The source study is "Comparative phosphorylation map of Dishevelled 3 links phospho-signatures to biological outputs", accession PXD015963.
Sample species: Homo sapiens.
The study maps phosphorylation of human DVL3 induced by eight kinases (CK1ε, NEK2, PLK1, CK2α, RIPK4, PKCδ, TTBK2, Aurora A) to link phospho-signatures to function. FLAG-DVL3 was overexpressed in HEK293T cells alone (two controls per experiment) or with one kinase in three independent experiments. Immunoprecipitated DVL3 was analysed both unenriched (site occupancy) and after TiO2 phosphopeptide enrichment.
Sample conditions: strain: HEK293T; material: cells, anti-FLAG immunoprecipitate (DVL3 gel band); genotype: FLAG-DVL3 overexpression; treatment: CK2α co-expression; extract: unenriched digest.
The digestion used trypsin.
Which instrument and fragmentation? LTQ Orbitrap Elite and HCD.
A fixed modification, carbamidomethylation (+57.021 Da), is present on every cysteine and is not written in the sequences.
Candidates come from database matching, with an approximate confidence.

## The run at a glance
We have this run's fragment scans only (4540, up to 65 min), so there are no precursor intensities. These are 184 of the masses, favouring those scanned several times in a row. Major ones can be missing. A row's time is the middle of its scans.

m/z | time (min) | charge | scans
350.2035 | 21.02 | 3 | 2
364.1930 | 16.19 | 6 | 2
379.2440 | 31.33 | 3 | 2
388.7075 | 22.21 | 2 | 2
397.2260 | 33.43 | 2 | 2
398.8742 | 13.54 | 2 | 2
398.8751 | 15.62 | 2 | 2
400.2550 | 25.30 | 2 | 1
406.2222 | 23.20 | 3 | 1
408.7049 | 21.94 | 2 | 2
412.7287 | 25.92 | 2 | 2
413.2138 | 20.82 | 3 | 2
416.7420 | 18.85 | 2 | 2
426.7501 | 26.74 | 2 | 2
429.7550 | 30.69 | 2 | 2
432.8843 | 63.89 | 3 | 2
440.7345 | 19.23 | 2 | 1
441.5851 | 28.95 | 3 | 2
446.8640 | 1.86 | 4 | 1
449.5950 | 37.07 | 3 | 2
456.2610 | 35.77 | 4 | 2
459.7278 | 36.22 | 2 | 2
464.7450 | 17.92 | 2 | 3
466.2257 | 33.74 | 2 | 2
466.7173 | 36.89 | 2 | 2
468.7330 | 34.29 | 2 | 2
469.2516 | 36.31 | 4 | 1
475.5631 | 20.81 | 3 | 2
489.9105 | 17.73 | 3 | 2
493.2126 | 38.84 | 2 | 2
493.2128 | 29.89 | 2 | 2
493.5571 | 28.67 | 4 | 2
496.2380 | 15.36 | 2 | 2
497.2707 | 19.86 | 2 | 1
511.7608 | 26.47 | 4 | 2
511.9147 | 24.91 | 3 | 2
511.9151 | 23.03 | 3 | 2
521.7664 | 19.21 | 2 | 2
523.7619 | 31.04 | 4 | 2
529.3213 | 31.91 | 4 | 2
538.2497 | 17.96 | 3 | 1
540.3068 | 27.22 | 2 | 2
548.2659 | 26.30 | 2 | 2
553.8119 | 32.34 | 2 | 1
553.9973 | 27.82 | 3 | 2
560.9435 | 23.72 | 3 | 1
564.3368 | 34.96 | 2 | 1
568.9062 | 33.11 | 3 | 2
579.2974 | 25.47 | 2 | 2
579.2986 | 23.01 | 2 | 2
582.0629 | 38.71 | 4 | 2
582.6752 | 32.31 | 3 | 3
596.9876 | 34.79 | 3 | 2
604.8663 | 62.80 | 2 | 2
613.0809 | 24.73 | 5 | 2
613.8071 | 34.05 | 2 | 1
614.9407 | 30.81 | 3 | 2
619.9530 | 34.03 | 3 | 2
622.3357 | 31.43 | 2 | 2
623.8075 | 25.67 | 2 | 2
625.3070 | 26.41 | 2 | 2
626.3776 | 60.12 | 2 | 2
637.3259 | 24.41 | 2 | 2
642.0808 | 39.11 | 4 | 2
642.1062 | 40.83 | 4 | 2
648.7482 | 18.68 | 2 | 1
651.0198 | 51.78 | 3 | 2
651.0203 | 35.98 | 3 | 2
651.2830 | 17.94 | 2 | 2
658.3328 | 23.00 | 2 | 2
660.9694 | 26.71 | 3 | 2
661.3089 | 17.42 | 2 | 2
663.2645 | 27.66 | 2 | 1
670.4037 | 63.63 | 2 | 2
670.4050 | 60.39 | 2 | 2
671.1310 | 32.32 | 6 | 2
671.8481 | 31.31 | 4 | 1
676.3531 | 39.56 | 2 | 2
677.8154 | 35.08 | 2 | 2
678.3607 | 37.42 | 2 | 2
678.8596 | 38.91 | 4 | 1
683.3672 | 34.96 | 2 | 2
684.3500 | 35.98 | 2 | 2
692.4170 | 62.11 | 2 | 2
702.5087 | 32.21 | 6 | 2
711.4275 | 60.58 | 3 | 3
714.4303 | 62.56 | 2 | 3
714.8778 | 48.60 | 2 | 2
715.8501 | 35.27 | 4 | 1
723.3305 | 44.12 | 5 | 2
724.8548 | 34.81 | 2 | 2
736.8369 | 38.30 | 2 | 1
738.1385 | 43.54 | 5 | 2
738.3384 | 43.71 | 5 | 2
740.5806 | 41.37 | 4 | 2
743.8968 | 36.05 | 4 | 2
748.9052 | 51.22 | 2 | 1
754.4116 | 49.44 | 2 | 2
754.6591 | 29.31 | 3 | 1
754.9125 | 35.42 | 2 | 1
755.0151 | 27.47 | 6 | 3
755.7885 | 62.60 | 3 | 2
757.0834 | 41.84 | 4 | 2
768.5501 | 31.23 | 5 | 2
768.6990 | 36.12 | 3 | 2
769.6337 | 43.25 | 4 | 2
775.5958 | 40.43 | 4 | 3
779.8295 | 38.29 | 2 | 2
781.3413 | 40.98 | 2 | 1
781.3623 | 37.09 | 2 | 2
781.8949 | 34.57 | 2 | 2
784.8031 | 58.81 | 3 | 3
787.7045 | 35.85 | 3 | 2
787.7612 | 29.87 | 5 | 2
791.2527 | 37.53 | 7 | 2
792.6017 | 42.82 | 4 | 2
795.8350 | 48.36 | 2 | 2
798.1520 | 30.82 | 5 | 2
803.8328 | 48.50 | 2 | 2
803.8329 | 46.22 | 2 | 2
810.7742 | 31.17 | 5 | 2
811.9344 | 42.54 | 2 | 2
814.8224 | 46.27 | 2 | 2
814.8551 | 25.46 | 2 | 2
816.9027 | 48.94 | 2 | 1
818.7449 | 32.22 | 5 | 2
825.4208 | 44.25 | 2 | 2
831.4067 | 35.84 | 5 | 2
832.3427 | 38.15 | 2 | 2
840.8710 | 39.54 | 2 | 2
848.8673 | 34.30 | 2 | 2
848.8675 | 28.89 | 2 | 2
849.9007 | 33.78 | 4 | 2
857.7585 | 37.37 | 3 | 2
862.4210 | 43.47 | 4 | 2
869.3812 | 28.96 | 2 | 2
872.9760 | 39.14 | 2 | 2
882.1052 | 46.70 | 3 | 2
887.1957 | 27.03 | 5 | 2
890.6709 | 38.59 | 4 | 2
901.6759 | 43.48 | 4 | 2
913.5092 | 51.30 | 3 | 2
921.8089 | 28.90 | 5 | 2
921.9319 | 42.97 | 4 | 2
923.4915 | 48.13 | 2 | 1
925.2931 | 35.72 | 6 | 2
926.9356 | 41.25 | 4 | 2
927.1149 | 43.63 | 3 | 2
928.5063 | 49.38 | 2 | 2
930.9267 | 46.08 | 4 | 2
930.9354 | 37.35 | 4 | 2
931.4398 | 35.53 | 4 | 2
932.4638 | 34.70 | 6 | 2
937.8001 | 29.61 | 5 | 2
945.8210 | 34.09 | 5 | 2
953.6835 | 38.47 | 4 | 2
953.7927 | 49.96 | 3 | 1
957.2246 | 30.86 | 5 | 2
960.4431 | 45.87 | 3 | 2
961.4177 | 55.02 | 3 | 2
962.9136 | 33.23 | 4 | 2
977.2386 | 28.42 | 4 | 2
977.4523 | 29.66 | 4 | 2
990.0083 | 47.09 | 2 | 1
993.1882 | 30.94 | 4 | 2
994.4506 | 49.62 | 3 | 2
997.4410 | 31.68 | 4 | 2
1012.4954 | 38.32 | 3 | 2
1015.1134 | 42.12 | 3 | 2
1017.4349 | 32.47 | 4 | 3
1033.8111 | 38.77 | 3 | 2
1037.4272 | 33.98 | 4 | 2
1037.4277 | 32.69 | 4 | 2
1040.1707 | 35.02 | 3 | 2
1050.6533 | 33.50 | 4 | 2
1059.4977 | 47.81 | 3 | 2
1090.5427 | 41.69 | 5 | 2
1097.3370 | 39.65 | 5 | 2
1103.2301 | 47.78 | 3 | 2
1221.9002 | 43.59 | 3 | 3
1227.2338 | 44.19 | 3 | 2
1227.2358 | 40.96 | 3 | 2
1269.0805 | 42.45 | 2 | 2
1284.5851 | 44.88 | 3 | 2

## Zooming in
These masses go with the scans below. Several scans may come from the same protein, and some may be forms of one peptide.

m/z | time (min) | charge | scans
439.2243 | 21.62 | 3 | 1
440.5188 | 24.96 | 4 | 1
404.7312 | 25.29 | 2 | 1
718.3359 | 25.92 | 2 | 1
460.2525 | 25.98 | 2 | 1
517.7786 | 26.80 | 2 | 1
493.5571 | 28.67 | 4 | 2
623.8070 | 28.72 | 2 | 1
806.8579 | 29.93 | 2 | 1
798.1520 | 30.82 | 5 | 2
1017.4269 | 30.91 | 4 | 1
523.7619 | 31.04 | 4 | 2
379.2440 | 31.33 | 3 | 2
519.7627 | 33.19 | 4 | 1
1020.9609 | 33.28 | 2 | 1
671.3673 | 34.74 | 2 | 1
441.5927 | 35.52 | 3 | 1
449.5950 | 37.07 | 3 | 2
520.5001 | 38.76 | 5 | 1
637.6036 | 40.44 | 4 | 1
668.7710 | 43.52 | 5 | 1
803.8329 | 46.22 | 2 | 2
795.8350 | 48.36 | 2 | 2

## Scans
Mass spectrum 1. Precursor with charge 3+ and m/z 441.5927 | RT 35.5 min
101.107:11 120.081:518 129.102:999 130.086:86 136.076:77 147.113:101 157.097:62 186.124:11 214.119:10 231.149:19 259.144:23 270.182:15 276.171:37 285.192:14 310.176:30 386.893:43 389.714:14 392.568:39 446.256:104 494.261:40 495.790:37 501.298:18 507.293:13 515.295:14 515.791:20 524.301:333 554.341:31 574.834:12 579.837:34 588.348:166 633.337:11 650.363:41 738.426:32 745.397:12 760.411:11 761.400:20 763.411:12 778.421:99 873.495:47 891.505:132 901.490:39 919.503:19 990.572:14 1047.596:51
Interpreted peaks: 147.113 y1, 310.176 y2, 494.261 y4, 650.363 y5, 778.421 y6, 389.714 y6^2+, 891.505 y7, 446.256 y7^2+, 990.572 y8, 495.790 y8^2+, 1047.596 y9, 524.301 y9^2+, 588.348 y10^2+, 392.568 y10^3+, 276.171 b2, 507.293 b9^2+, 129.102 y1-H2O, 130.086 y1-NH3, 633.337 y5-NH3, 760.411 y6-H2O, 761.400 y6-NH3, 873.495 y7-H2O, 515.295 y9-H2O^2+, 515.791 y9-NH3^2+, 579.837 y10-NH3^2+, 259.144 b2-NH3, 157.097 int(GV), 186.124 int(KG), 270.182 int(GVL), 285.192 int(KGV), 101.107 imm(K), 120.081 imm(F), 136.076 imm(Y)
Peptide call: FKGVLQRPSYK
Match confidence: 90%
Could also be: none found
Protein: Segment polarity protein dishevelled homolog DVL-3 (DVL3, Q92997)

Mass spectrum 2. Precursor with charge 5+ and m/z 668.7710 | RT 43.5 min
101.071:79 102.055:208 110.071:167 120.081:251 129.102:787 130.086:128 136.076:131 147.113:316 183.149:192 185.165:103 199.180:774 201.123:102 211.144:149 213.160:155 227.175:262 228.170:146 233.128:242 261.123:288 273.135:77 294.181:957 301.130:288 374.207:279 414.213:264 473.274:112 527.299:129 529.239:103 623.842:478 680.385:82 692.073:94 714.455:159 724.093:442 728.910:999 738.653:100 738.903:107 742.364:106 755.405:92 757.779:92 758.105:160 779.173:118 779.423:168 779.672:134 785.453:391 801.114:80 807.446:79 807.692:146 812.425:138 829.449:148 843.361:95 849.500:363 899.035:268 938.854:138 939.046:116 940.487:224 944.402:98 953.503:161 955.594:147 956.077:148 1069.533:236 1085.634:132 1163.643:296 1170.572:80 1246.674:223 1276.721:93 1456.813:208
Interpreted peaks: 147.113 y1, 294.181 y2, 1246.674 y11, 623.842 y11^2+, 680.385 y12^2+, 1456.813 y13, 728.910 y13^2+, 785.453 y14^2+, 849.500 y15^2+, 899.035 y16^2+, 1085.634 y19^2+, 724.093 y19^3+, 757.779 y20^3+, 227.175 b2, 527.299 b4, 755.405 b6, 812.425 b7, 940.487 b8, 1069.533 b9, 1170.572 b10, 129.102 y1-H2O, 130.086 y1-NH3, 199.180 a2, 183.149 int(LP-CO), 185.165 int(LV-CO), 201.123 int(VT), 211.144 int(LP), 213.160 int(LV), 228.170 int(VK), 233.128 int(PY-CO), 261.123 int(PY), 273.135 int(YH-CO), 301.130 int(YH), 374.207 int(PYL), 414.213 int(IYH), 473.274 int(PYLV), 529.239 int(YHLD), 714.455 int(PYLVKL), 101.071 imm(Q), 102.055 imm(E), 110.071 imm(H), 120.081 imm(F), 136.076 imm(Y)
Peptide call: IIYHLDGQETPYLVKLPLPAERVTLADFK
Match confidence: 99%
Could also be: none found
Protein: Segment polarity protein dishevelled homolog DVL-3 (DVL3, Q92997)

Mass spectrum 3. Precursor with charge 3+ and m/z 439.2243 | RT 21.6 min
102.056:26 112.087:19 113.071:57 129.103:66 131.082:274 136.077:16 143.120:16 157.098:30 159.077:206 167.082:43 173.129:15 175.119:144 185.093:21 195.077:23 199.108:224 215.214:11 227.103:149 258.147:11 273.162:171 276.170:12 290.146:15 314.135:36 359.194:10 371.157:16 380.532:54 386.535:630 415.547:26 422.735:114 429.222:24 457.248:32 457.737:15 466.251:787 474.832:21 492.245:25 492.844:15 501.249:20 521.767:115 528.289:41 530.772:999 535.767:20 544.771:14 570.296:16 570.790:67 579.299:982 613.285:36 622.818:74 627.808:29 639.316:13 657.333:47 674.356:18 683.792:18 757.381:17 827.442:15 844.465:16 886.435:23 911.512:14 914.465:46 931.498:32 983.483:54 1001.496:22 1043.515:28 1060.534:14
Interpreted peaks: 175.119 y1, 290.146 y2, 273.162 y4^2+, 674.356 y5, 844.465 y7, 422.735 y7^2+, 931.498 y8, 466.251 y8^2+, 1060.534 y9, 530.772 y9^2+, 579.299 y10^2+, 386.535 y10^3+, 622.818 y11^2+, 415.547 y11^3+, 159.077 b2, 429.222 y3-NH3, 528.289 y4-NH3, 657.333 y5-NH3, 827.442 y7-NH3, 914.465 y8-NH3, 457.248 y8-H2O^2+, 457.737 y8-NH3^2+, 1043.515 y9-NH3, 521.767 y9-H2O^2+, 570.296 y10-H2O^2+, 570.790 y10-NH3^2+, 131.082 a2, 157.098 int(SP-CO), 167.082 int(SP-H2O), 185.093 int(SP), 199.108 int(PE-CO), 227.103 int(PE), 258.147 int(SGL), 314.135 int(SPE), 371.157 int(PESG), 613.285 int(PESGLE), 102.056 imm(E), 112.087 imm(R-NH3)
Peptide call: ASPESGLEVRDR
Match confidence: 99%
Could also be: none found
Protein: Segment polarity protein dishevelled homolog DVL-3 (DVL3, Q92997)

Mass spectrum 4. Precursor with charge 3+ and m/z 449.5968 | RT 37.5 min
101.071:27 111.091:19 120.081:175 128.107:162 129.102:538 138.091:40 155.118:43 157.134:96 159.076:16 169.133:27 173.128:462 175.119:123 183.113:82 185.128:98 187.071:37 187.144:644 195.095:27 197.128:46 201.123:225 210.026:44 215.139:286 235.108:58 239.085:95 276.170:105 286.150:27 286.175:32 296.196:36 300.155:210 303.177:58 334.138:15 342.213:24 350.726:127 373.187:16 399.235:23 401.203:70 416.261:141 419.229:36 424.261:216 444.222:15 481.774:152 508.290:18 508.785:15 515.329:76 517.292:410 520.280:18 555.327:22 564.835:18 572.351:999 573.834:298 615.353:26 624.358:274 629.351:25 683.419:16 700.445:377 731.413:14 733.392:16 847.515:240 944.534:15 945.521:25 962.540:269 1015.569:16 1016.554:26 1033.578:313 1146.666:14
Interpreted peaks: 175.119 y1, 303.177 y2, 416.261 y3, 515.329 y4, 572.351 y5, 700.445 y6, 350.726 y6^2+, 847.515 y7, 424.261 y7^2+, 962.540 y8, 481.774 y8^2+, 1033.578 y9, 517.292 y9^2+, 1146.666 y10, 573.834 y10^2+, 624.358 y11^2+, 201.123 b2, 286.150 y2-NH3, 399.235 y3-NH3, 555.327 y5-NH3, 683.419 y6-NH3, 342.213 y6-NH3^2+, 944.534 y8-H2O, 945.521 y8-NH3, 1015.569 y9-H2O, 1016.554 y9-NH3, 508.290 y9-H2O^2+, 564.835 y10-H2O^2+, 615.353 y11-H2O^2+, 183.113 b2-H2O, 296.196 b3-H2O, 173.128 a2, 157.134 int(LA-CO), 159.076 int(AD-CO), 185.128 int(LA), 187.071 int(AD), 187.144 int(TL-CO), 197.128 int(TL-H2O), 215.139 int(TL), 276.170 int(FK), 286.175 int(TLA), 300.155 int(LAD), 334.138 int(ADF), 401.203 int(TLAD), 101.071 imm(Q), 120.081 imm(F)
Peptide call: VTLADFKGVLQR
Match confidence: 99%
Could also be: none found
Protein: Segment polarity protein dishevelled homolog DVL-3 (DVL3, Q92997)

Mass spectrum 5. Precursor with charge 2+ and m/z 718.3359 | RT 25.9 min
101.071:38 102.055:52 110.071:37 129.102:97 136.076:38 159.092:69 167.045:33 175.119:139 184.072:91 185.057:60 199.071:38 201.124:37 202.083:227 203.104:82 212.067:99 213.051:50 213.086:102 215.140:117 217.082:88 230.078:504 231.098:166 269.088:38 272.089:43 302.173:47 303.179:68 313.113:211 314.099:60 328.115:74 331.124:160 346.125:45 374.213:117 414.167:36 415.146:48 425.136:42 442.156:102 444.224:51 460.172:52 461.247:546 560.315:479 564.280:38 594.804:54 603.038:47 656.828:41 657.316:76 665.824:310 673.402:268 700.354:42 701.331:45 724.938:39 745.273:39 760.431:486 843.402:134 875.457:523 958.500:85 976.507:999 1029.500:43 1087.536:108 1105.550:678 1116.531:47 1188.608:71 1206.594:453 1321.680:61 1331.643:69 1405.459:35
Interpreted peaks: 175.119 y1, 303.179 y2, 374.213 y3, 461.247 y4, 560.315 y5, 673.402 y6, 760.431 y7, 875.457 y8, 976.507 y9, 1105.550 y10, 1206.594 y11, 230.078 b2, 331.124 b3, 460.172 b4, 444.224 y4-NH3, 958.500 y9-H2O, 1087.536 y10-H2O, 594.804 y11-H2O^2+, 212.067 b2-H2O, 213.051 b2-NH3, 313.113 b3-H2O, 314.099 b3-NH3, 442.156 b4-H2O, 202.083 a2, 199.071 int(DT-H2O), 201.124 int(SL), 203.104 int(TE-CO), 213.086 int(TE-H2O), 217.082 int(DT), 231.098 int(TE), 328.115 int(DTE-H2O), 346.125 int(DTE), 101.071 imm(Q), 102.055 imm(E)
Peptide call: NDTETDSLVSAQR
Match confidence: 99%
Could also be: none found
Protein: Segment polarity protein dishevelled homolog DVL-3 (DVL3, Q92997)

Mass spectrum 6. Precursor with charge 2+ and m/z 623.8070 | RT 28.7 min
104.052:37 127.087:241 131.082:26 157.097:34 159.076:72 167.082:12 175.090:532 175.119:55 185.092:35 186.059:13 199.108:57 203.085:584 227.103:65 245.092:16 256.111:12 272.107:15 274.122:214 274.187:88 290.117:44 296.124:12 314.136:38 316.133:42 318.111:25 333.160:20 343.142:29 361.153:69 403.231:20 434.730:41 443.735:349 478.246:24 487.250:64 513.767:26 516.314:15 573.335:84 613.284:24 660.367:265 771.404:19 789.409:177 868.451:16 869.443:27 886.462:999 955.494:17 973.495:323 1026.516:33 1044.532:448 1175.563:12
Interpreted peaks: 175.119 y1, 274.187 y2, 403.231 y3, 516.314 y4, 573.335 y5, 660.367 y6, 789.409 y7, 886.462 y8, 443.735 y8^2+, 973.495 y9, 487.250 y9^2+, 1044.532 y10, 1175.563 y11, 203.085 b2, 274.122 b3, 361.153 b4, 771.404 y7-H2O, 868.451 y8-H2O, 869.443 y8-NH3, 434.730 y8-H2O^2+, 478.246 y9-H2O^2+, 1026.516 y10-H2O, 513.767 y10-H2O^2+, 256.111 b3-H2O, 343.142 b4-H2O, 175.090 a2, 333.160 a4, 131.082 int(AS-CO), 157.097 int(SP-CO), 159.076 int(AS), 167.082 int(SP-H2O), 185.092 int(SP), 199.108 int(PE-CO), 227.103 int(PE), 272.107 int(MAS-H2O), 290.117 int(MAS), 296.124 int(SPE-H2O), 314.136 int(SPE), 613.284 int(PESGLE), 104.052 imm(M)
Peptide call: AMASPESGLEVR
Match confidence: 99%
Could also be: none found
Protein: Segment polarity protein dishevelled homolog DVL-3 (DVL3, Q92997)

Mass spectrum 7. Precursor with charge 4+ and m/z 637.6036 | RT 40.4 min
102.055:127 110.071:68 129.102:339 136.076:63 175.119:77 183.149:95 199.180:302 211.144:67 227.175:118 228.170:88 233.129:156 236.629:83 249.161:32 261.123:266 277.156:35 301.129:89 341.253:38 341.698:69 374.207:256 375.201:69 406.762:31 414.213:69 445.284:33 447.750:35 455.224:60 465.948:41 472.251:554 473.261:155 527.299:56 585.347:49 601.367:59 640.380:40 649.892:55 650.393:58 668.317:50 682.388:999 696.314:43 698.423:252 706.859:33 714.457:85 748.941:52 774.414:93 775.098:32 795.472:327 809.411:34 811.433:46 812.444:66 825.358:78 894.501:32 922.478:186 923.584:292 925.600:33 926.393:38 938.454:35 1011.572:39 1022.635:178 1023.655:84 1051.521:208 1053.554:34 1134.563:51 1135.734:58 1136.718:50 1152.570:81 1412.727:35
Interpreted peaks: 175.119 y1, 375.201 y3, 472.251 y4, 236.629 y4^2+, 682.388 y6, 341.698 y6^2+, 795.472 y7, 1022.635 y9, 649.892 y11^2+, 698.423 y12^2+, 465.948 y12^3+, 748.941 y13^2+, 774.414 y20^3+, 227.175 b2, 527.299 b4, 640.380 b5, 922.478 b8, 1051.521 b9, 1152.570 b10, 455.224 y4-NH3, 1134.563 b10-H2O, 199.180 a2, 183.149 int(LP-CO), 211.144 int(LP), 228.170 int(VK), 233.129 int(PY-CO), 249.161 int(IY-CO), 261.123 int(PY), 277.156 int(IY), 301.129 int(YH), 341.253 int(LVK), 374.207 int(PYL), 414.213 int(IYH), 601.367 int(PYLVK), 714.457 int(PYLVKL), 102.055 imm(E), 110.071 imm(H), 136.076 imm(Y), 650.393 y11^2+ isotope
Peptide call: IIYHLD(-18.01)GQETPYLVKLPLPAER
Match confidence: 70%
Could also be: IIYHLDGQE(-18.01)TPYLVKLPLPAER (prob. 15%); none of these (prob. 15%)
The doubt is over which residue is modified.
Protein: Segment polarity protein dishevelled homolog DVL-3 (DVL3, Q92997)

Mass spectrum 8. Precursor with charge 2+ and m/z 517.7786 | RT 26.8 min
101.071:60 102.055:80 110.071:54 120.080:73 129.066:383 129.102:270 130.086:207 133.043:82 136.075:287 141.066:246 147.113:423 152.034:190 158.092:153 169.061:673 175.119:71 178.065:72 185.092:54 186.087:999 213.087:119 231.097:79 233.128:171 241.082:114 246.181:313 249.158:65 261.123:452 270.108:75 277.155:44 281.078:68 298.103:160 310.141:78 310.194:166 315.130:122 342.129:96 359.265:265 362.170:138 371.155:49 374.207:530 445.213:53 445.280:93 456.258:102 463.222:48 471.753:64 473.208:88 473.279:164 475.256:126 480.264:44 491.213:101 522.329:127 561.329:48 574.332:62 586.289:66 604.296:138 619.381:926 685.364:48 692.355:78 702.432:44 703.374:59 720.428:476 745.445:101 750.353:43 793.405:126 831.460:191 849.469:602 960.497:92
Interpreted peaks: 147.113 y1, 246.181 y2, 359.265 y3, 522.329 y4, 619.381 y5, 310.194 y5^2+, 720.428 y6, 849.469 y7, 186.087 b2, 315.130 b3, 129.102 y1-H2O, 130.086 y1-NH3, 831.460 y7-H2O, 960.497 y8-NH3, 480.264 y8-H2O^2+, 169.061 b2-NH3, 298.103 b3-NH3, 158.092 a2, 213.087 int(ET-H2O), 231.097 int(ET), 233.128 int(PY-CO), 249.158 int(YL-CO), 261.123 int(PY), 277.155 int(YL), 362.170 int(TPY), 374.207 int(PYL), 473.279 int(PYLV), 475.256 int(TPYL), 491.213 int(ETPY), 101.071 imm(Q), 102.055 imm(E), 136.075 imm(Y)
Peptide call: GQETPYLVK
Match confidence: 99%
Could also be: none found
Protein: Segment polarity protein dishevelled homolog DVL-3 (DVL3, Q92997)

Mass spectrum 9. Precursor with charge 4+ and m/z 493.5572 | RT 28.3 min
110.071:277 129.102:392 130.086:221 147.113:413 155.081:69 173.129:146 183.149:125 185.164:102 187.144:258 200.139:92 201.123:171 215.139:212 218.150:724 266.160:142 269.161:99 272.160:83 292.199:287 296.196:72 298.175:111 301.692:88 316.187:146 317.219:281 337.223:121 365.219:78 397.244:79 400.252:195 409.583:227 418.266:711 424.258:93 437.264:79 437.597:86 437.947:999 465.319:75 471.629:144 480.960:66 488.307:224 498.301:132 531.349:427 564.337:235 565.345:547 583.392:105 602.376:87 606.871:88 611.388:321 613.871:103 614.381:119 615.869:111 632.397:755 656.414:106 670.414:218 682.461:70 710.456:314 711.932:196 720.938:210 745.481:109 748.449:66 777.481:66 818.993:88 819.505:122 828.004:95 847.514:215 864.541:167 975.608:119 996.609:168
Interpreted peaks: 147.113 y1, 218.150 y2, 317.219 y3, 418.266 y4, 531.349 y5, 632.397 y6, 745.481 y7, 996.609 y10, 498.301 b4, 611.388 b5, 710.456 b6, 847.514 b7, 424.258 b7^2+, 975.608 b8, 488.307 b8^2+, 565.345 b10^2+, 613.871 b11^2+, 409.583 b11^3+, 670.414 b12^2+, 720.938 b13^2+, 480.960 b13^3+, 777.481 b14^2+, 828.004 b15^2+, 129.102 y1-H2O, 130.086 y1-NH3, 200.139 y2-H2O, 201.123 y2-NH3, 400.252 y4-H2O, 614.381 y6-H2O, 711.932 b13-H2O^2+, 818.993 b15-H2O^2+, 185.164 a2, 583.392 a5, 682.461 a6, 155.081 int(PG), 187.144 int(IT-CO), 215.139 int(IT), 266.160 int(HK), 272.160 int(TVA), 298.175 int(TLT-H2O), 316.187 int(TLT), 365.219 int(PGPI), 110.071 imm(H)
Peptide call: VLREIVHKPGPITLTVAK
Match confidence: 99%
Could also be: none found
Protein: Segment polarity protein dishevelled homolog DVL-3 (DVL3, Q92997)

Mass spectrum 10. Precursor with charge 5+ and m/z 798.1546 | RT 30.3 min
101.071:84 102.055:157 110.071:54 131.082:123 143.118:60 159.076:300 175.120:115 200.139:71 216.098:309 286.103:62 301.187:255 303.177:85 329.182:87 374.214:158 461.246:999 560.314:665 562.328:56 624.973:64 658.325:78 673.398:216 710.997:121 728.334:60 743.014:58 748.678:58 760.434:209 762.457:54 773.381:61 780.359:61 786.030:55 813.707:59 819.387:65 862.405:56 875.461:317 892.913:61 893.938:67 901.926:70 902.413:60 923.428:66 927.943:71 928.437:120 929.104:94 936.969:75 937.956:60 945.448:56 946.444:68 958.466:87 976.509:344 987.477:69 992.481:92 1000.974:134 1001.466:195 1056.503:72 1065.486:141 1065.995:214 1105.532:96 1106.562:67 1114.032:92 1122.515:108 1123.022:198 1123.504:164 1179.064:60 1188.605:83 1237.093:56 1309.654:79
Against scan 5, this peptide measures about 2551.08 Da heavier. The peaks in common include scan 5's y2, y3, y4, y5, y6, y7, y8 and y9.
Interpreted peaks: 175.120 y1, 303.177 y2, 374.214 y3, 461.246 y4, 560.314 y5, 673.398 y6, 760.434 y7, 875.461 y8, 976.509 y9, 159.076 b2, 216.098 b3, 329.182 b4, 624.973 b20^3+, 1000.974 b21^2+, 1065.486 b22^2+, 1122.515 b23^2+, 748.678 b23^3+, 1179.064 b24^2+, 927.943 b20-H2O^2+, 928.437 b20-NH3^2+, 1056.503 b22-H2O^2+, 131.082 a2, 301.187 a4, 101.071 imm(Q), 102.055 imm(E), 110.071 imm(H), 1065.995 b22^2+ isotope, 1123.022 b23^2+ isotope
Peptide call: TGGIGDSRPPSFHPHAGGGSQENLDNDT(+79.97)ETDSLVSAQR
Match confidence: 95%
Could also be: none found
Protein: Segment polarity protein dishevelled homolog DVL-3 (DVL3, Q92997)

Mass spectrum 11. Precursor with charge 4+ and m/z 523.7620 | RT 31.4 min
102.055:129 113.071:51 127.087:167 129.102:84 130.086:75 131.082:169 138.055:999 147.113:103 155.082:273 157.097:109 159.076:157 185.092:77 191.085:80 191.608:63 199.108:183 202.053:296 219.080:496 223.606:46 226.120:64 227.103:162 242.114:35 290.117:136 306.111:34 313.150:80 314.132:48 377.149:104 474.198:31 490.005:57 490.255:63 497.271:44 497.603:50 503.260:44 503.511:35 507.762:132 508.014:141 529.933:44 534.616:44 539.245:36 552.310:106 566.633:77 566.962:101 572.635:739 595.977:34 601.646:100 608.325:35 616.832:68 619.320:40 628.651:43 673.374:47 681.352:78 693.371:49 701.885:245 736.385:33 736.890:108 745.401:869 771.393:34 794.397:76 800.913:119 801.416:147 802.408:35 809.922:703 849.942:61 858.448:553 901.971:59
Interpreted peaks: 147.113 y1, 552.310 y8^2+, 616.832 y9^2+, 673.374 y10^2+, 701.885 y11^2+, 745.401 y12^2+, 497.271 y12^3+, 809.922 y13^2+, 858.448 y14^2+, 572.635 y14^3+, 901.971 y15^2+, 601.646 y15^3+, 219.080 b2, 290.117 b3, 377.149 b4, 474.198 b5, 129.102 y1-H2O, 130.086 y1-NH3, 608.325 y9-NH3^2+, 693.371 y11-NH3^2+, 736.890 y12-NH3^2+, 800.913 y13-H2O^2+, 801.416 y13-NH3^2+, 849.942 y14-NH3^2+, 155.082 b2-CH4SO, 226.120 b3-CH4SO, 313.150 b4-CH4SO, 539.245 b6-CH4SO, 191.085 a2, 507.762 p-CH4SO^4+, 131.082 int(AS-CO), 157.097 int(SP-CO), 159.076 int(AS), 185.092 int(SP), 199.108 int(PE-CO), 227.103 int(PE), 306.111 int(M(+15.99)AS), 314.132 int(SPE), 102.055 imm(E), 497.603 y12^3+ isotope, 508.014 p-CH4SO^4+ isotope
Peptide call: AM(+15.99)ASPESGLEVRDRMWLK
Match confidence: 99%
Could also be: none found
Protein: Segment polarity protein dishevelled homolog DVL-3 (DVL3, Q92997)

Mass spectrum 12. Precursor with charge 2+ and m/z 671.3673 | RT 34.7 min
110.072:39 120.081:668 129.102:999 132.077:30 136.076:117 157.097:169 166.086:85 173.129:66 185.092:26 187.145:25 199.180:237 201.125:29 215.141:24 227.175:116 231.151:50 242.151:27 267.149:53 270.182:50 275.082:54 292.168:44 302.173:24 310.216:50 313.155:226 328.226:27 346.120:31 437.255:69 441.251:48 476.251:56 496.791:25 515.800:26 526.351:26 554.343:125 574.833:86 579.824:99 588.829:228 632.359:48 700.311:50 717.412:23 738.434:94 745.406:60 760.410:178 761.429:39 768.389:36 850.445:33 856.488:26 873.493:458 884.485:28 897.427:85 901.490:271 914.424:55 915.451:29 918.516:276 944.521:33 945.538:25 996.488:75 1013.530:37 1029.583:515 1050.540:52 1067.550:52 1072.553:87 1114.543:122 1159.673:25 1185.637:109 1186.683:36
Interpreted peaks: 166.086 y1, 313.155 y2, 441.251 y3, 1072.553 y8, 1185.637 y9, 157.097 b2, 270.182 b3, 554.343 b5, 738.434 b7, 901.490 b8, 1029.583 b9, 588.829 b10^2+, 579.824 b10-H2O^2+, 129.102 a2, 873.493 a8, 185.092 int(PS), 242.151 int(LQ), 292.168 int(YK), 476.251 int(PSYK), 120.081 imm(F), 136.076 imm(Y)
Peptide call: GVLQRPSYKFF
Match confidence: 99%
Could also be: none found
Protein: Segment polarity protein dishevelled homolog DVL-3 (DVL3, Q92997)

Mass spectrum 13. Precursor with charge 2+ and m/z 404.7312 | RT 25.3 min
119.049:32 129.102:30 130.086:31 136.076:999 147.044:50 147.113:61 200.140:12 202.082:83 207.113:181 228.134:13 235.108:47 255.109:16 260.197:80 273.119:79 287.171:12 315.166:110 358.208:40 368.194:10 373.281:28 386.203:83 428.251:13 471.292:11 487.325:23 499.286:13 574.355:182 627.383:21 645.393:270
Interpreted peaks: 147.113 y1, 260.197 y2, 373.281 y3, 487.325 y4, 574.355 y5, 645.393 y6, 235.108 b2, 129.102 y1-H2O, 130.086 y1-NH3, 627.383 y6-H2O, 207.113 a2, 200.140 int(NL-CO), 202.082 int(SN), 228.134 int(NL), 255.109 int(ASN-H2O), 273.119 int(ASN), 315.166 int(SNL), 386.203 int(ASNL), 428.251 int(SNLL), 136.076 imm(Y)
Peptide call: YASNLLK
Match confidence: 99%
Could also be: none found
Protein: Segment polarity protein dishevelled homolog DVL-3 (DVL3, Q92997)

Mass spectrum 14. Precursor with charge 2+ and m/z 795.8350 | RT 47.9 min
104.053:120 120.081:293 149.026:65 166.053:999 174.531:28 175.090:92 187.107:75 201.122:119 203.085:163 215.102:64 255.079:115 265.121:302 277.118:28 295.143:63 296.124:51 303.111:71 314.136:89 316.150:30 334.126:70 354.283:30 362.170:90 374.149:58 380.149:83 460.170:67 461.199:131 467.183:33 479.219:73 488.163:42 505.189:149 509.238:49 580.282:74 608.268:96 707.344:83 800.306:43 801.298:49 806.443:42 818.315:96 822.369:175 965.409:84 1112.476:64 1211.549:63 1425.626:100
Interpreted peaks: 166.053 y1, 265.121 y2, 380.149 y3, 479.219 y4, 203.085 b2, 334.126 b3, 505.189 b5, 818.315 b8, 1112.476 b10, 1425.626 b13, 201.122 y2-CH4SO, 316.150 y3-CH4SO, 461.199 y4-H2O, 608.268 y5-H2O, 488.163 b5-NH3, 800.306 b8-H2O, 801.298 b8-NH3, 175.090 a2, 187.107 int(VD-CO), 215.102 int(VD), 277.118 int(EF), 295.143 int(FF), 296.124 int(PSE-H2O), 303.111 int(MGN), 314.136 int(PSE), 362.170 int(FVD), 374.149 int(AMGN), 509.238 int(FFVD), 707.344 int(PSEFFV), 104.053 imm(M), 120.081 imm(F)
Peptide call: MAMGNPSEFFVDVM(+15.99)
Match confidence: 99%
Could also be: none found
Protein: Segment polarity protein dishevelled homolog DVL-3 (DVL3, Q92997) (or a close relative)

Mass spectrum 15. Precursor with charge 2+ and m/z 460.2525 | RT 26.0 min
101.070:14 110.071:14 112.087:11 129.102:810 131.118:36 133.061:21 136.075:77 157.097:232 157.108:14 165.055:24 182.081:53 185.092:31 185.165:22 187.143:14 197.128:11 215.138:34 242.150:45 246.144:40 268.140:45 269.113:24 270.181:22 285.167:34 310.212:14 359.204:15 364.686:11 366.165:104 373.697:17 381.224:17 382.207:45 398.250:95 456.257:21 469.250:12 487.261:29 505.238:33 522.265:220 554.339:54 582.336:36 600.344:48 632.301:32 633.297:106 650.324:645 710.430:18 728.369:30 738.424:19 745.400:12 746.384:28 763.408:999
Against scan 12, this peptide measures about 422.23 Da lighter. Shared peaks include that scan's b2, b3, b5 and b7. Shifted by that mass: scan 12's y8 to 650.324 (y5 here), y9 to 763.408 (y6 here).
Interpreted peaks: 182.081 y1, 269.113 y2, 366.165 y3, 522.265 y4, 650.324 y5, 763.408 y6, 382.207 y6^2+, 157.097 b2, 270.181 b3, 554.339 b5, 738.424 b7, 505.238 y4-NH3, 633.297 y5-NH3, 745.400 y6-H2O, 746.384 y6-NH3, 373.697 y6-NH3^2+, 129.102 a2, 710.430 a7, 185.092 int(PS), 242.150 int(LQ), 285.167 int(QR), 398.250 int(LQR), 469.250 int(QRPS), 101.070 imm(Q), 112.087 imm(R-NH3), 136.075 imm(Y)
Peptide call: GVLQRPSY
Match confidence: 99%
Could also be: none found
Protein: Segment polarity protein dishevelled homolog DVL-3 (DVL3, Q92997)

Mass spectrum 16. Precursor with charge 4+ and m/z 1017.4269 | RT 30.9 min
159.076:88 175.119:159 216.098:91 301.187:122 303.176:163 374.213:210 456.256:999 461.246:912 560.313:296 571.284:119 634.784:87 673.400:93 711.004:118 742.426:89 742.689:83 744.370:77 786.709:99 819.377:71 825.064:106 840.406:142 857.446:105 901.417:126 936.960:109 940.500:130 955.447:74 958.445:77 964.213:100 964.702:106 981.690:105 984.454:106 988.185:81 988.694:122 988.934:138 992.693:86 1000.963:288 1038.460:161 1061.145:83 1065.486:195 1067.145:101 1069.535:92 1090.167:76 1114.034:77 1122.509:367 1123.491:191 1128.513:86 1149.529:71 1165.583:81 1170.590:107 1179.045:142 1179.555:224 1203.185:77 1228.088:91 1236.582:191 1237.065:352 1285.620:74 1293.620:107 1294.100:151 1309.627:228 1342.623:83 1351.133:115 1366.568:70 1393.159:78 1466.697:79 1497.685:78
Against scan 10, this peptide measures about 79.94 Da heavier. Recurring here: scan 10's b23^2+, b24^2+, y1, y2, y3, y4, y5 and y6.
Interpreted peaks: 175.119 y1, 303.176 y2, 374.213 y3, 461.246 y4, 560.313 y5, 673.400 y6, 840.406 y7, 159.076 b2, 216.098 b3, 744.370 b8, 1309.627 b13, 1000.963 b21^2+, 1065.486 b22^2+, 1122.509 b23^2+, 1179.045 b24^2+, 1236.582 b25^2+, 742.426 y7-H3PO4, 857.446 y8-H3PO4, 1038.460 y9-H3PO4, 634.784 y11-H3PO4^2+, 1179.555 b24^2+ isotope
Peptide call: TGGIGDSRPPSFHPHAGGGSQENLDNDTET(+79.97)DS(+79.97)LVSAQR
Match confidence: 80%
Could also be: TGGIGDSRPPSFHPHAGGGSQENLDNDT(+79.97)ETDS(+79.97)LVSAQR (prob. 10%)
The doubt is over which residue is modified.
Protein: Segment polarity protein dishevelled homolog DVL-3 (DVL3, Q92997)

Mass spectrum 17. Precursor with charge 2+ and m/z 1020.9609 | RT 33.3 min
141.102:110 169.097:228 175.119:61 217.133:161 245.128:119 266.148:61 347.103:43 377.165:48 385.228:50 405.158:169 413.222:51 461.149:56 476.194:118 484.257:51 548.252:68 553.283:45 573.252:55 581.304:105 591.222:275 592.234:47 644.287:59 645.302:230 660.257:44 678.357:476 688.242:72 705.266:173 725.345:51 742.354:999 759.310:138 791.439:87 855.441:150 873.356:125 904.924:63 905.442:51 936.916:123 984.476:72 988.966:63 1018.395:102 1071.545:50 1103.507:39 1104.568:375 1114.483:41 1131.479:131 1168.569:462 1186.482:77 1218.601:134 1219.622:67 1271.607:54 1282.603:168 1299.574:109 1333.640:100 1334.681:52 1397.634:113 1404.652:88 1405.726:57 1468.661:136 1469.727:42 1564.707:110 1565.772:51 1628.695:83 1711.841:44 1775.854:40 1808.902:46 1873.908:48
Interpreted peaks: 175.119 y1, 548.252 y4, 645.302 y5, 742.354 y6, 855.441 y7, 984.476 y8, 1168.569 y10, 1282.603 y11, 1397.634 y12, 1468.661 y13, 1628.695 y14, 936.916 y16^2+, 169.097 b2, 266.148 b3, 413.222 b4, 573.252 b5, 644.287 b6, 759.310 b7, 873.356 b8, 1186.482 b11, 1299.574 b12, 581.304 y5-CH4SO, 678.357 y6-CH4SO, 791.439 y7-CH4SO, 1104.568 y10-CH4SO, 1333.640 y12-CH4SO, 1564.707 y14-CH4SO, 141.102 a2, 988.966 p-CH4SO^2+, 217.133 int(PF-CO), 245.128 int(PF), 347.103 int(CAD), 405.158 int(PFC), 476.194 int(APFC), 591.222 int(PFCAD), 705.266 int(PFCADN)
Peptide call: PAPFCADNPSELPPPM(+15.99)ER
Match confidence: 99%
Could also be: none found
Protein: Segment polarity protein dishevelled homolog DVL-3 (DVL3, Q92997)

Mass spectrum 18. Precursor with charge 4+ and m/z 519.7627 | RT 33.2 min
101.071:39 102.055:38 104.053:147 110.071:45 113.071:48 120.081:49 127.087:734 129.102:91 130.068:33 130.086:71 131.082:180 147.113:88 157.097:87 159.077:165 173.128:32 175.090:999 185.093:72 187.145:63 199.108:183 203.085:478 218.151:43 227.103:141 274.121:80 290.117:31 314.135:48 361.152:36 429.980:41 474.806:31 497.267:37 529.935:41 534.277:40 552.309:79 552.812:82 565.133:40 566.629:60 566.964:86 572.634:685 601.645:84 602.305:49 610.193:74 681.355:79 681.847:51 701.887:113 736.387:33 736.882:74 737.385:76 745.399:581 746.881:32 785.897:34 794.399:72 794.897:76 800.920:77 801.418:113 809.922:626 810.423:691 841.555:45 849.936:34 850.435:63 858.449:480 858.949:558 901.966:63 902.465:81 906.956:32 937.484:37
Relative to scan 11, the neutral mass is about 16.00 Da lighter. Shared peaks include scan 11's y11^2+, y12^2+, y12^3+, y13^2+, y14^2+, y14^3+, y15^2+ and y15^3+. Moved by the same mass: that scan's b2 to 203.085, b3 to 274.121, b4 to 361.152.
Interpreted peaks: 147.113 y1, 552.309 y8^2+, 701.887 y11^2+, 745.399 y12^2+, 497.267 y12^3+, 809.922 y13^2+, 858.449 y14^2+, 572.634 y14^3+, 901.966 y15^2+, 601.645 y15^3+, 937.484 y16^2+, 203.085 b2, 274.121 b3, 361.152 b4, 129.102 y1-H2O, 130.086 y1-NH3, 736.387 y12-H2O^2+, 736.882 y12-NH3^2+, 800.920 y13-H2O^2+, 849.936 y14-NH3^2+, 175.090 a2, 131.082 int(AS-CO), 157.097 int(SP-CO), 159.077 int(AS), 185.093 int(SP), 199.108 int(PE-CO), 227.103 int(PE), 290.117 int(MAS), 314.135 int(SPE), 102.055 imm(E), 104.053 imm(M), 552.812 y8^2+ isotope, 737.385 y12-NH3^2+ isotope, 801.418 y13-H2O^2+ isotope, 810.423 y13^2+ isotope, 850.435 y14-NH3^2+ isotope, 858.949 y14^2+ isotope, 902.465 y15^2+ isotope
Peptide call: AMASPESGLEVRDRMWLK
Match confidence: 90%
Could also be: none found
Protein: Segment polarity protein dishevelled homolog DVL-3 (DVL3, Q92997)

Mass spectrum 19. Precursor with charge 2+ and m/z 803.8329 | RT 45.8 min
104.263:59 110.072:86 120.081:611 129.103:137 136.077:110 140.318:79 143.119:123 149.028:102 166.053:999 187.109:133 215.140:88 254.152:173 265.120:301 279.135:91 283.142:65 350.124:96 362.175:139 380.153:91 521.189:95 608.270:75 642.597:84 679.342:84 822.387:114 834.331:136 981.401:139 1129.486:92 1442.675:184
Interpreted peaks: 166.053 y1, 265.120 y2, 380.153 y3, 350.124 b3, 521.189 b5, 834.331 b8, 981.401 b9, 608.270 y5-H2O, 362.175 int(FVD), 120.081 imm(F)
Peptide call: M(+15.99)AMGNPSEFFVDVM(+15.99)
Match confidence: 45%
Could also be: MAM(+15.99)GNPSEFFVDVM(+15.99) (prob. 40%)
The doubt is over which residue is modified.
Protein: Segment polarity protein dishevelled homolog DVL-3 (DVL3, Q92997) (or a close relative)

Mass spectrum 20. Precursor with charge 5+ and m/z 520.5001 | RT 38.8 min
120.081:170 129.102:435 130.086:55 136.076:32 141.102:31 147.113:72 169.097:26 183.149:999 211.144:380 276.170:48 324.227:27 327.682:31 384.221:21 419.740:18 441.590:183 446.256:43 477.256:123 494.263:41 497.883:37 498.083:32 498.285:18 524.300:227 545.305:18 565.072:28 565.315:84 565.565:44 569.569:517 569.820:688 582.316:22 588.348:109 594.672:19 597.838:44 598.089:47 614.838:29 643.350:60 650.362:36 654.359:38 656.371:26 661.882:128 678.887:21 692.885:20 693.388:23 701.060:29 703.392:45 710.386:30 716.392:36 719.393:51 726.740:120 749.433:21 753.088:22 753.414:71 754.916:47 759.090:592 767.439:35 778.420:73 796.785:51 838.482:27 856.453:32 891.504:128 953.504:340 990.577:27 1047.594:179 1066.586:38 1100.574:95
Compared with scan 1, the neutral mass is about 1275.71 Da heavier. Recurring here: that scan's y5, y6, y7, y7^2+, y8, y9, y9^2+ and y10^2+.
Interpreted peaks: 147.113 y1, 494.263 y4, 650.362 y5, 778.420 y6, 891.504 y7, 446.256 y7^2+, 990.577 y8, 1047.594 y9, 524.300 y9^2+, 588.348 y10^2+, 661.882 y11^2+, 441.590 y11^3+, 719.393 y12^2+, 754.916 y13^2+, 726.740 y19^3+, 759.090 y20^3+, 796.785 y21^3+, 497.883 y22^5+, 211.144 b2, 324.227 b3, 129.102 y1-H2O, 130.086 y1-NH3, 710.386 y12-H2O^2+, 703.392 b13-H2O^2+, 767.439 b14-H2O^2+, 183.149 a2, 141.102 int(PA-CO), 169.097 int(PA), 276.170 int(FK), 654.359 int(PAERVT), 120.081 imm(F), 136.076 imm(Y), 498.083 y22^5+ isotope, 498.285 y22^5+ 2nd isotope
Peptide call: LPLPAERVTLADFKGVLQRPSYK
Match confidence: 99%
Could also be: none found
Protein: Segment polarity protein dishevelled homolog DVL-3 (DVL3, Q92997)

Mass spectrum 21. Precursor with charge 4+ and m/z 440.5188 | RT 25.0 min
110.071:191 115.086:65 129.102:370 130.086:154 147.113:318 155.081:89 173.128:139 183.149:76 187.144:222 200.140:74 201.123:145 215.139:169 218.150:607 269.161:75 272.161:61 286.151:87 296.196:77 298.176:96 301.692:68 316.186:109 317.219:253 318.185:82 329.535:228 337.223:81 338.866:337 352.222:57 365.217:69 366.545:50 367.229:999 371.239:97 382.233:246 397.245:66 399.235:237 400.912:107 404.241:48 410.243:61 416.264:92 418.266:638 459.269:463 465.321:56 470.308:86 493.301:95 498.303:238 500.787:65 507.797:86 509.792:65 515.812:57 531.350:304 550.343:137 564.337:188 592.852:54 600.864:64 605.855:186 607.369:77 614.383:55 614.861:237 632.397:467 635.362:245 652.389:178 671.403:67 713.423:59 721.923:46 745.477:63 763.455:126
Compared with scan 9, the neutral mass is about 212.15 Da lighter. The peaks in common include scan 9's y1, y2, y3, y4, y5, y6 and y7. Moved by the same mass, divided by the ion's charge: that scan's b4 to 286.151 (b2 here), b5 to 399.235 (b3 here), b6 to 498.303 (b4 here), b7 to 635.362 (b5 here), b7^2+ to 318.185 (b5^2+ here).
Interpreted peaks: 147.113 y1, 218.150 y2, 317.219 y3, 418.266 y4, 531.350 y5, 632.397 y6, 745.477 y7, 286.151 b2, 399.235 b3, 498.303 b4, 635.362 b5, 318.185 b5^2+, 763.455 b6, 382.233 b6^2+, 459.269 b8^2+, 507.797 b9^2+, 338.866 b9^3+, 564.337 b10^2+, 614.861 b11^2+, 410.243 b11^3+, 671.403 b12^2+, 721.923 b13^2+, 129.102 y1-H2O, 130.086 y1-NH3, 200.140 y2-H2O, 201.123 y2-NH3, 614.383 y6-H2O, 605.855 b11-H2O^2+, 371.239 a3, 470.308 a4, 607.369 a5, 155.081 int(PG), 187.144 int(IT-CO), 215.139 int(IT), 272.161 int(TVA), 298.176 int(TLT-H2O), 316.186 int(TLT), 365.217 int(PGPI), 110.071 imm(H)
Peptide call: REIVHKPGPITLTVAK
Match confidence: 99%
Could also be: none found
Protein: Segment polarity protein dishevelled homolog DVL-3 (DVL3, Q92997)

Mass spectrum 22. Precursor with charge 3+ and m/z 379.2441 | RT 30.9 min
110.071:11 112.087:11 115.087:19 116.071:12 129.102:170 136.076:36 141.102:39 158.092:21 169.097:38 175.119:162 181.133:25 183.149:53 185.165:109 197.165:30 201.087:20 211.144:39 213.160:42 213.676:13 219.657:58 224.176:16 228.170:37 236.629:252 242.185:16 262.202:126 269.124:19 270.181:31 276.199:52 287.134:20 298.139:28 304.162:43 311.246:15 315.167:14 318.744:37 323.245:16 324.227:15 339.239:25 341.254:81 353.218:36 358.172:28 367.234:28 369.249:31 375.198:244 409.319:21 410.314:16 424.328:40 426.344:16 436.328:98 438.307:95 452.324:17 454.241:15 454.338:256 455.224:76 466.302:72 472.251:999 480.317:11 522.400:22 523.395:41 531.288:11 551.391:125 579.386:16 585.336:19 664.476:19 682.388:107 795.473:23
Interpreted peaks: 175.119 y1, 304.162 y2, 375.198 y3, 472.251 y4, 236.629 y4^2+, 585.336 y5, 682.388 y6, 795.473 y7, 213.160 b2, 341.254 b3, 454.338 b4, 551.391 b5, 276.199 b5^2+, 664.476 b6, 158.092 y1-NH3, 287.134 y2-NH3, 358.172 y3-NH3, 454.241 y4-H2O, 455.224 y4-NH3, 323.245 b3-H2O, 324.227 b3-NH3, 436.328 b4-H2O, 185.165 a2, 426.344 a4, 523.395 a5, 141.102 int(PA-CO), 169.097 int(PA), 183.149 int(LP-CO), 201.087 int(AE), 211.144 int(LP), 228.170 int(VK), 242.185 int(KL), 298.139 int(PAE), 339.239 int(KLP), 438.307 int(VKLP), 452.324 int(KLPL), 112.087 imm(R-NH3)
Peptide call: LVKLPLPAER
Match confidence: 99%
Could also be: none found
Protein: Segment polarity protein dishevelled homolog DVL-3 (DVL3, Q92997)

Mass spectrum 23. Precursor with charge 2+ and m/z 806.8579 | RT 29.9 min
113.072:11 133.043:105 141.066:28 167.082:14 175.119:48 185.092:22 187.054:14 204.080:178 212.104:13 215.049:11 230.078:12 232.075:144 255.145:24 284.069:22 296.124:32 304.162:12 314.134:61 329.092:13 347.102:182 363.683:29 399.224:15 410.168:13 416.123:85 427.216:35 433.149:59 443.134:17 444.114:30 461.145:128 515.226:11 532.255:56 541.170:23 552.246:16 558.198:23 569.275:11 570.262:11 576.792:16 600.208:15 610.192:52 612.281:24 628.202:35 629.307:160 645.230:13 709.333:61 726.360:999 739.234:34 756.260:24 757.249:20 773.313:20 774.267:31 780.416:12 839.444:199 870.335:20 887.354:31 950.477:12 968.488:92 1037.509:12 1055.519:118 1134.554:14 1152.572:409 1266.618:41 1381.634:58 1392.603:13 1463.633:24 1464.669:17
Interpreted peaks: 175.119 y1, 304.162 y2, 532.255 y4, 629.307 y5, 726.360 y6, 839.444 y7, 968.488 y8, 1055.519 y9, 1152.572 y10, 576.792 y10^2+, 1266.618 y11, 1381.634 y12, 232.075 b2, 347.102 b3, 461.145 b4, 558.198 b5, 645.230 b6, 774.267 b7, 887.354 b8, 515.226 y4-NH3, 612.281 y5-NH3, 709.333 y6-NH3, 950.477 y8-H2O, 1037.509 y9-H2O, 1134.554 y10-H2O, 329.092 b3-H2O, 443.134 b4-H2O, 444.114 b4-NH3, 541.170 b5-NH3, 628.202 b6-NH3, 756.260 b7-H2O, 757.249 b7-NH3, 870.335 b8-NH3, 133.043 a1, 204.080 a2, 433.149 a4, 167.082 int(PS-H2O), 185.092 int(PS), 212.104 int(NP), 230.078 int(DN), 296.124 int(PSE-H2O), 314.134 int(PSE), 427.216 int(PSEL), 552.246 int(PPPME)
Peptide call: CADNPSELPPPMER
Match confidence: 99%
Could also be: none found
Protein: Segment polarity protein dishevelled homolog DVL-3 (DVL3, Q92997)

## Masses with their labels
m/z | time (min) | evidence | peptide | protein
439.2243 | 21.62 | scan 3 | ASPESGLEVRDR | DVL3
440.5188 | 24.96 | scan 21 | REIVHKPGPITLTVAK | DVL3
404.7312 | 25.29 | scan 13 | YASNLLK | DVL3
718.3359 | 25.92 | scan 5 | NDTETDSLVSAQR | DVL3
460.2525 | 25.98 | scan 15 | GVLQRPSY | DVL3
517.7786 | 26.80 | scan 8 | GQETPYLVK | DVL3
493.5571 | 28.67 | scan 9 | VLREIVHKPGPITLTVAK | DVL3
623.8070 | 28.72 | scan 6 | AMASPESGLEVR | DVL3
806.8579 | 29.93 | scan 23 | CADNPSELPPPMER | DVL3
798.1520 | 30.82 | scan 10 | TGGIGDSRPPSFHPHAGGGSQENLDNDT(+79.97)ETDSLVSAQR | DVL3
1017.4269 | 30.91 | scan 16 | TGGIGDSRPPSFHPHAGGGSQENLDNDTET(+79.97)DS(+79.97)LVSAQR (site uncertain) | DVL3
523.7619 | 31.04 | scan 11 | AM(+15.99)ASPESGLEVRDRMWLK | DVL3
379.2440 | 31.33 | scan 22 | LVKLPLPAER | DVL3
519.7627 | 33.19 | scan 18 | AMASPESGLEVRDRMWLK | DVL3
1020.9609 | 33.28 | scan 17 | PAPFCADNPSELPPPM(+15.99)ER | DVL3
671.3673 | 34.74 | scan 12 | GVLQRPSYKFF | DVL3
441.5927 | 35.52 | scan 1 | FKGVLQRPSYK | DVL3
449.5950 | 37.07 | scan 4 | VTLADFKGVLQR | DVL3
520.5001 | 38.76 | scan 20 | LPLPAERVTLADFKGVLQRPSYK | DVL3
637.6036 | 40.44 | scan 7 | IIYHLD(-18.01)GQETPYLVKLPLPAER (site uncertain) | DVL3
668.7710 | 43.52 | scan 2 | IIYHLDGQETPYLVKLPLPAERVTLADFK | DVL3
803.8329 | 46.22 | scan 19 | M(+15.99)AMGNPSEFFVDVM(+15.99) (site uncertain) | DVL3 (or a close relative)
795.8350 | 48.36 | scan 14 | MAMGNPSEFFVDVM(+15.99) | DVL3 (or a close relative)

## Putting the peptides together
- Scans 1, 2, 3, 4, 5, 6, 7, 8, 9, 10, 11, 12, 13, 14, 15, 16, 17, 18, 19, 20, 21, 22 and 23: 20 peptides of Segment polarity protein dishevelled homolog DVL-3 (DVL3, Q92997). These scans cover residues 6-45, 88-143, 318-335, 418-435, 467-473 and 703-716 of its 716 residues. 1 of the peptides could also come from a close relative.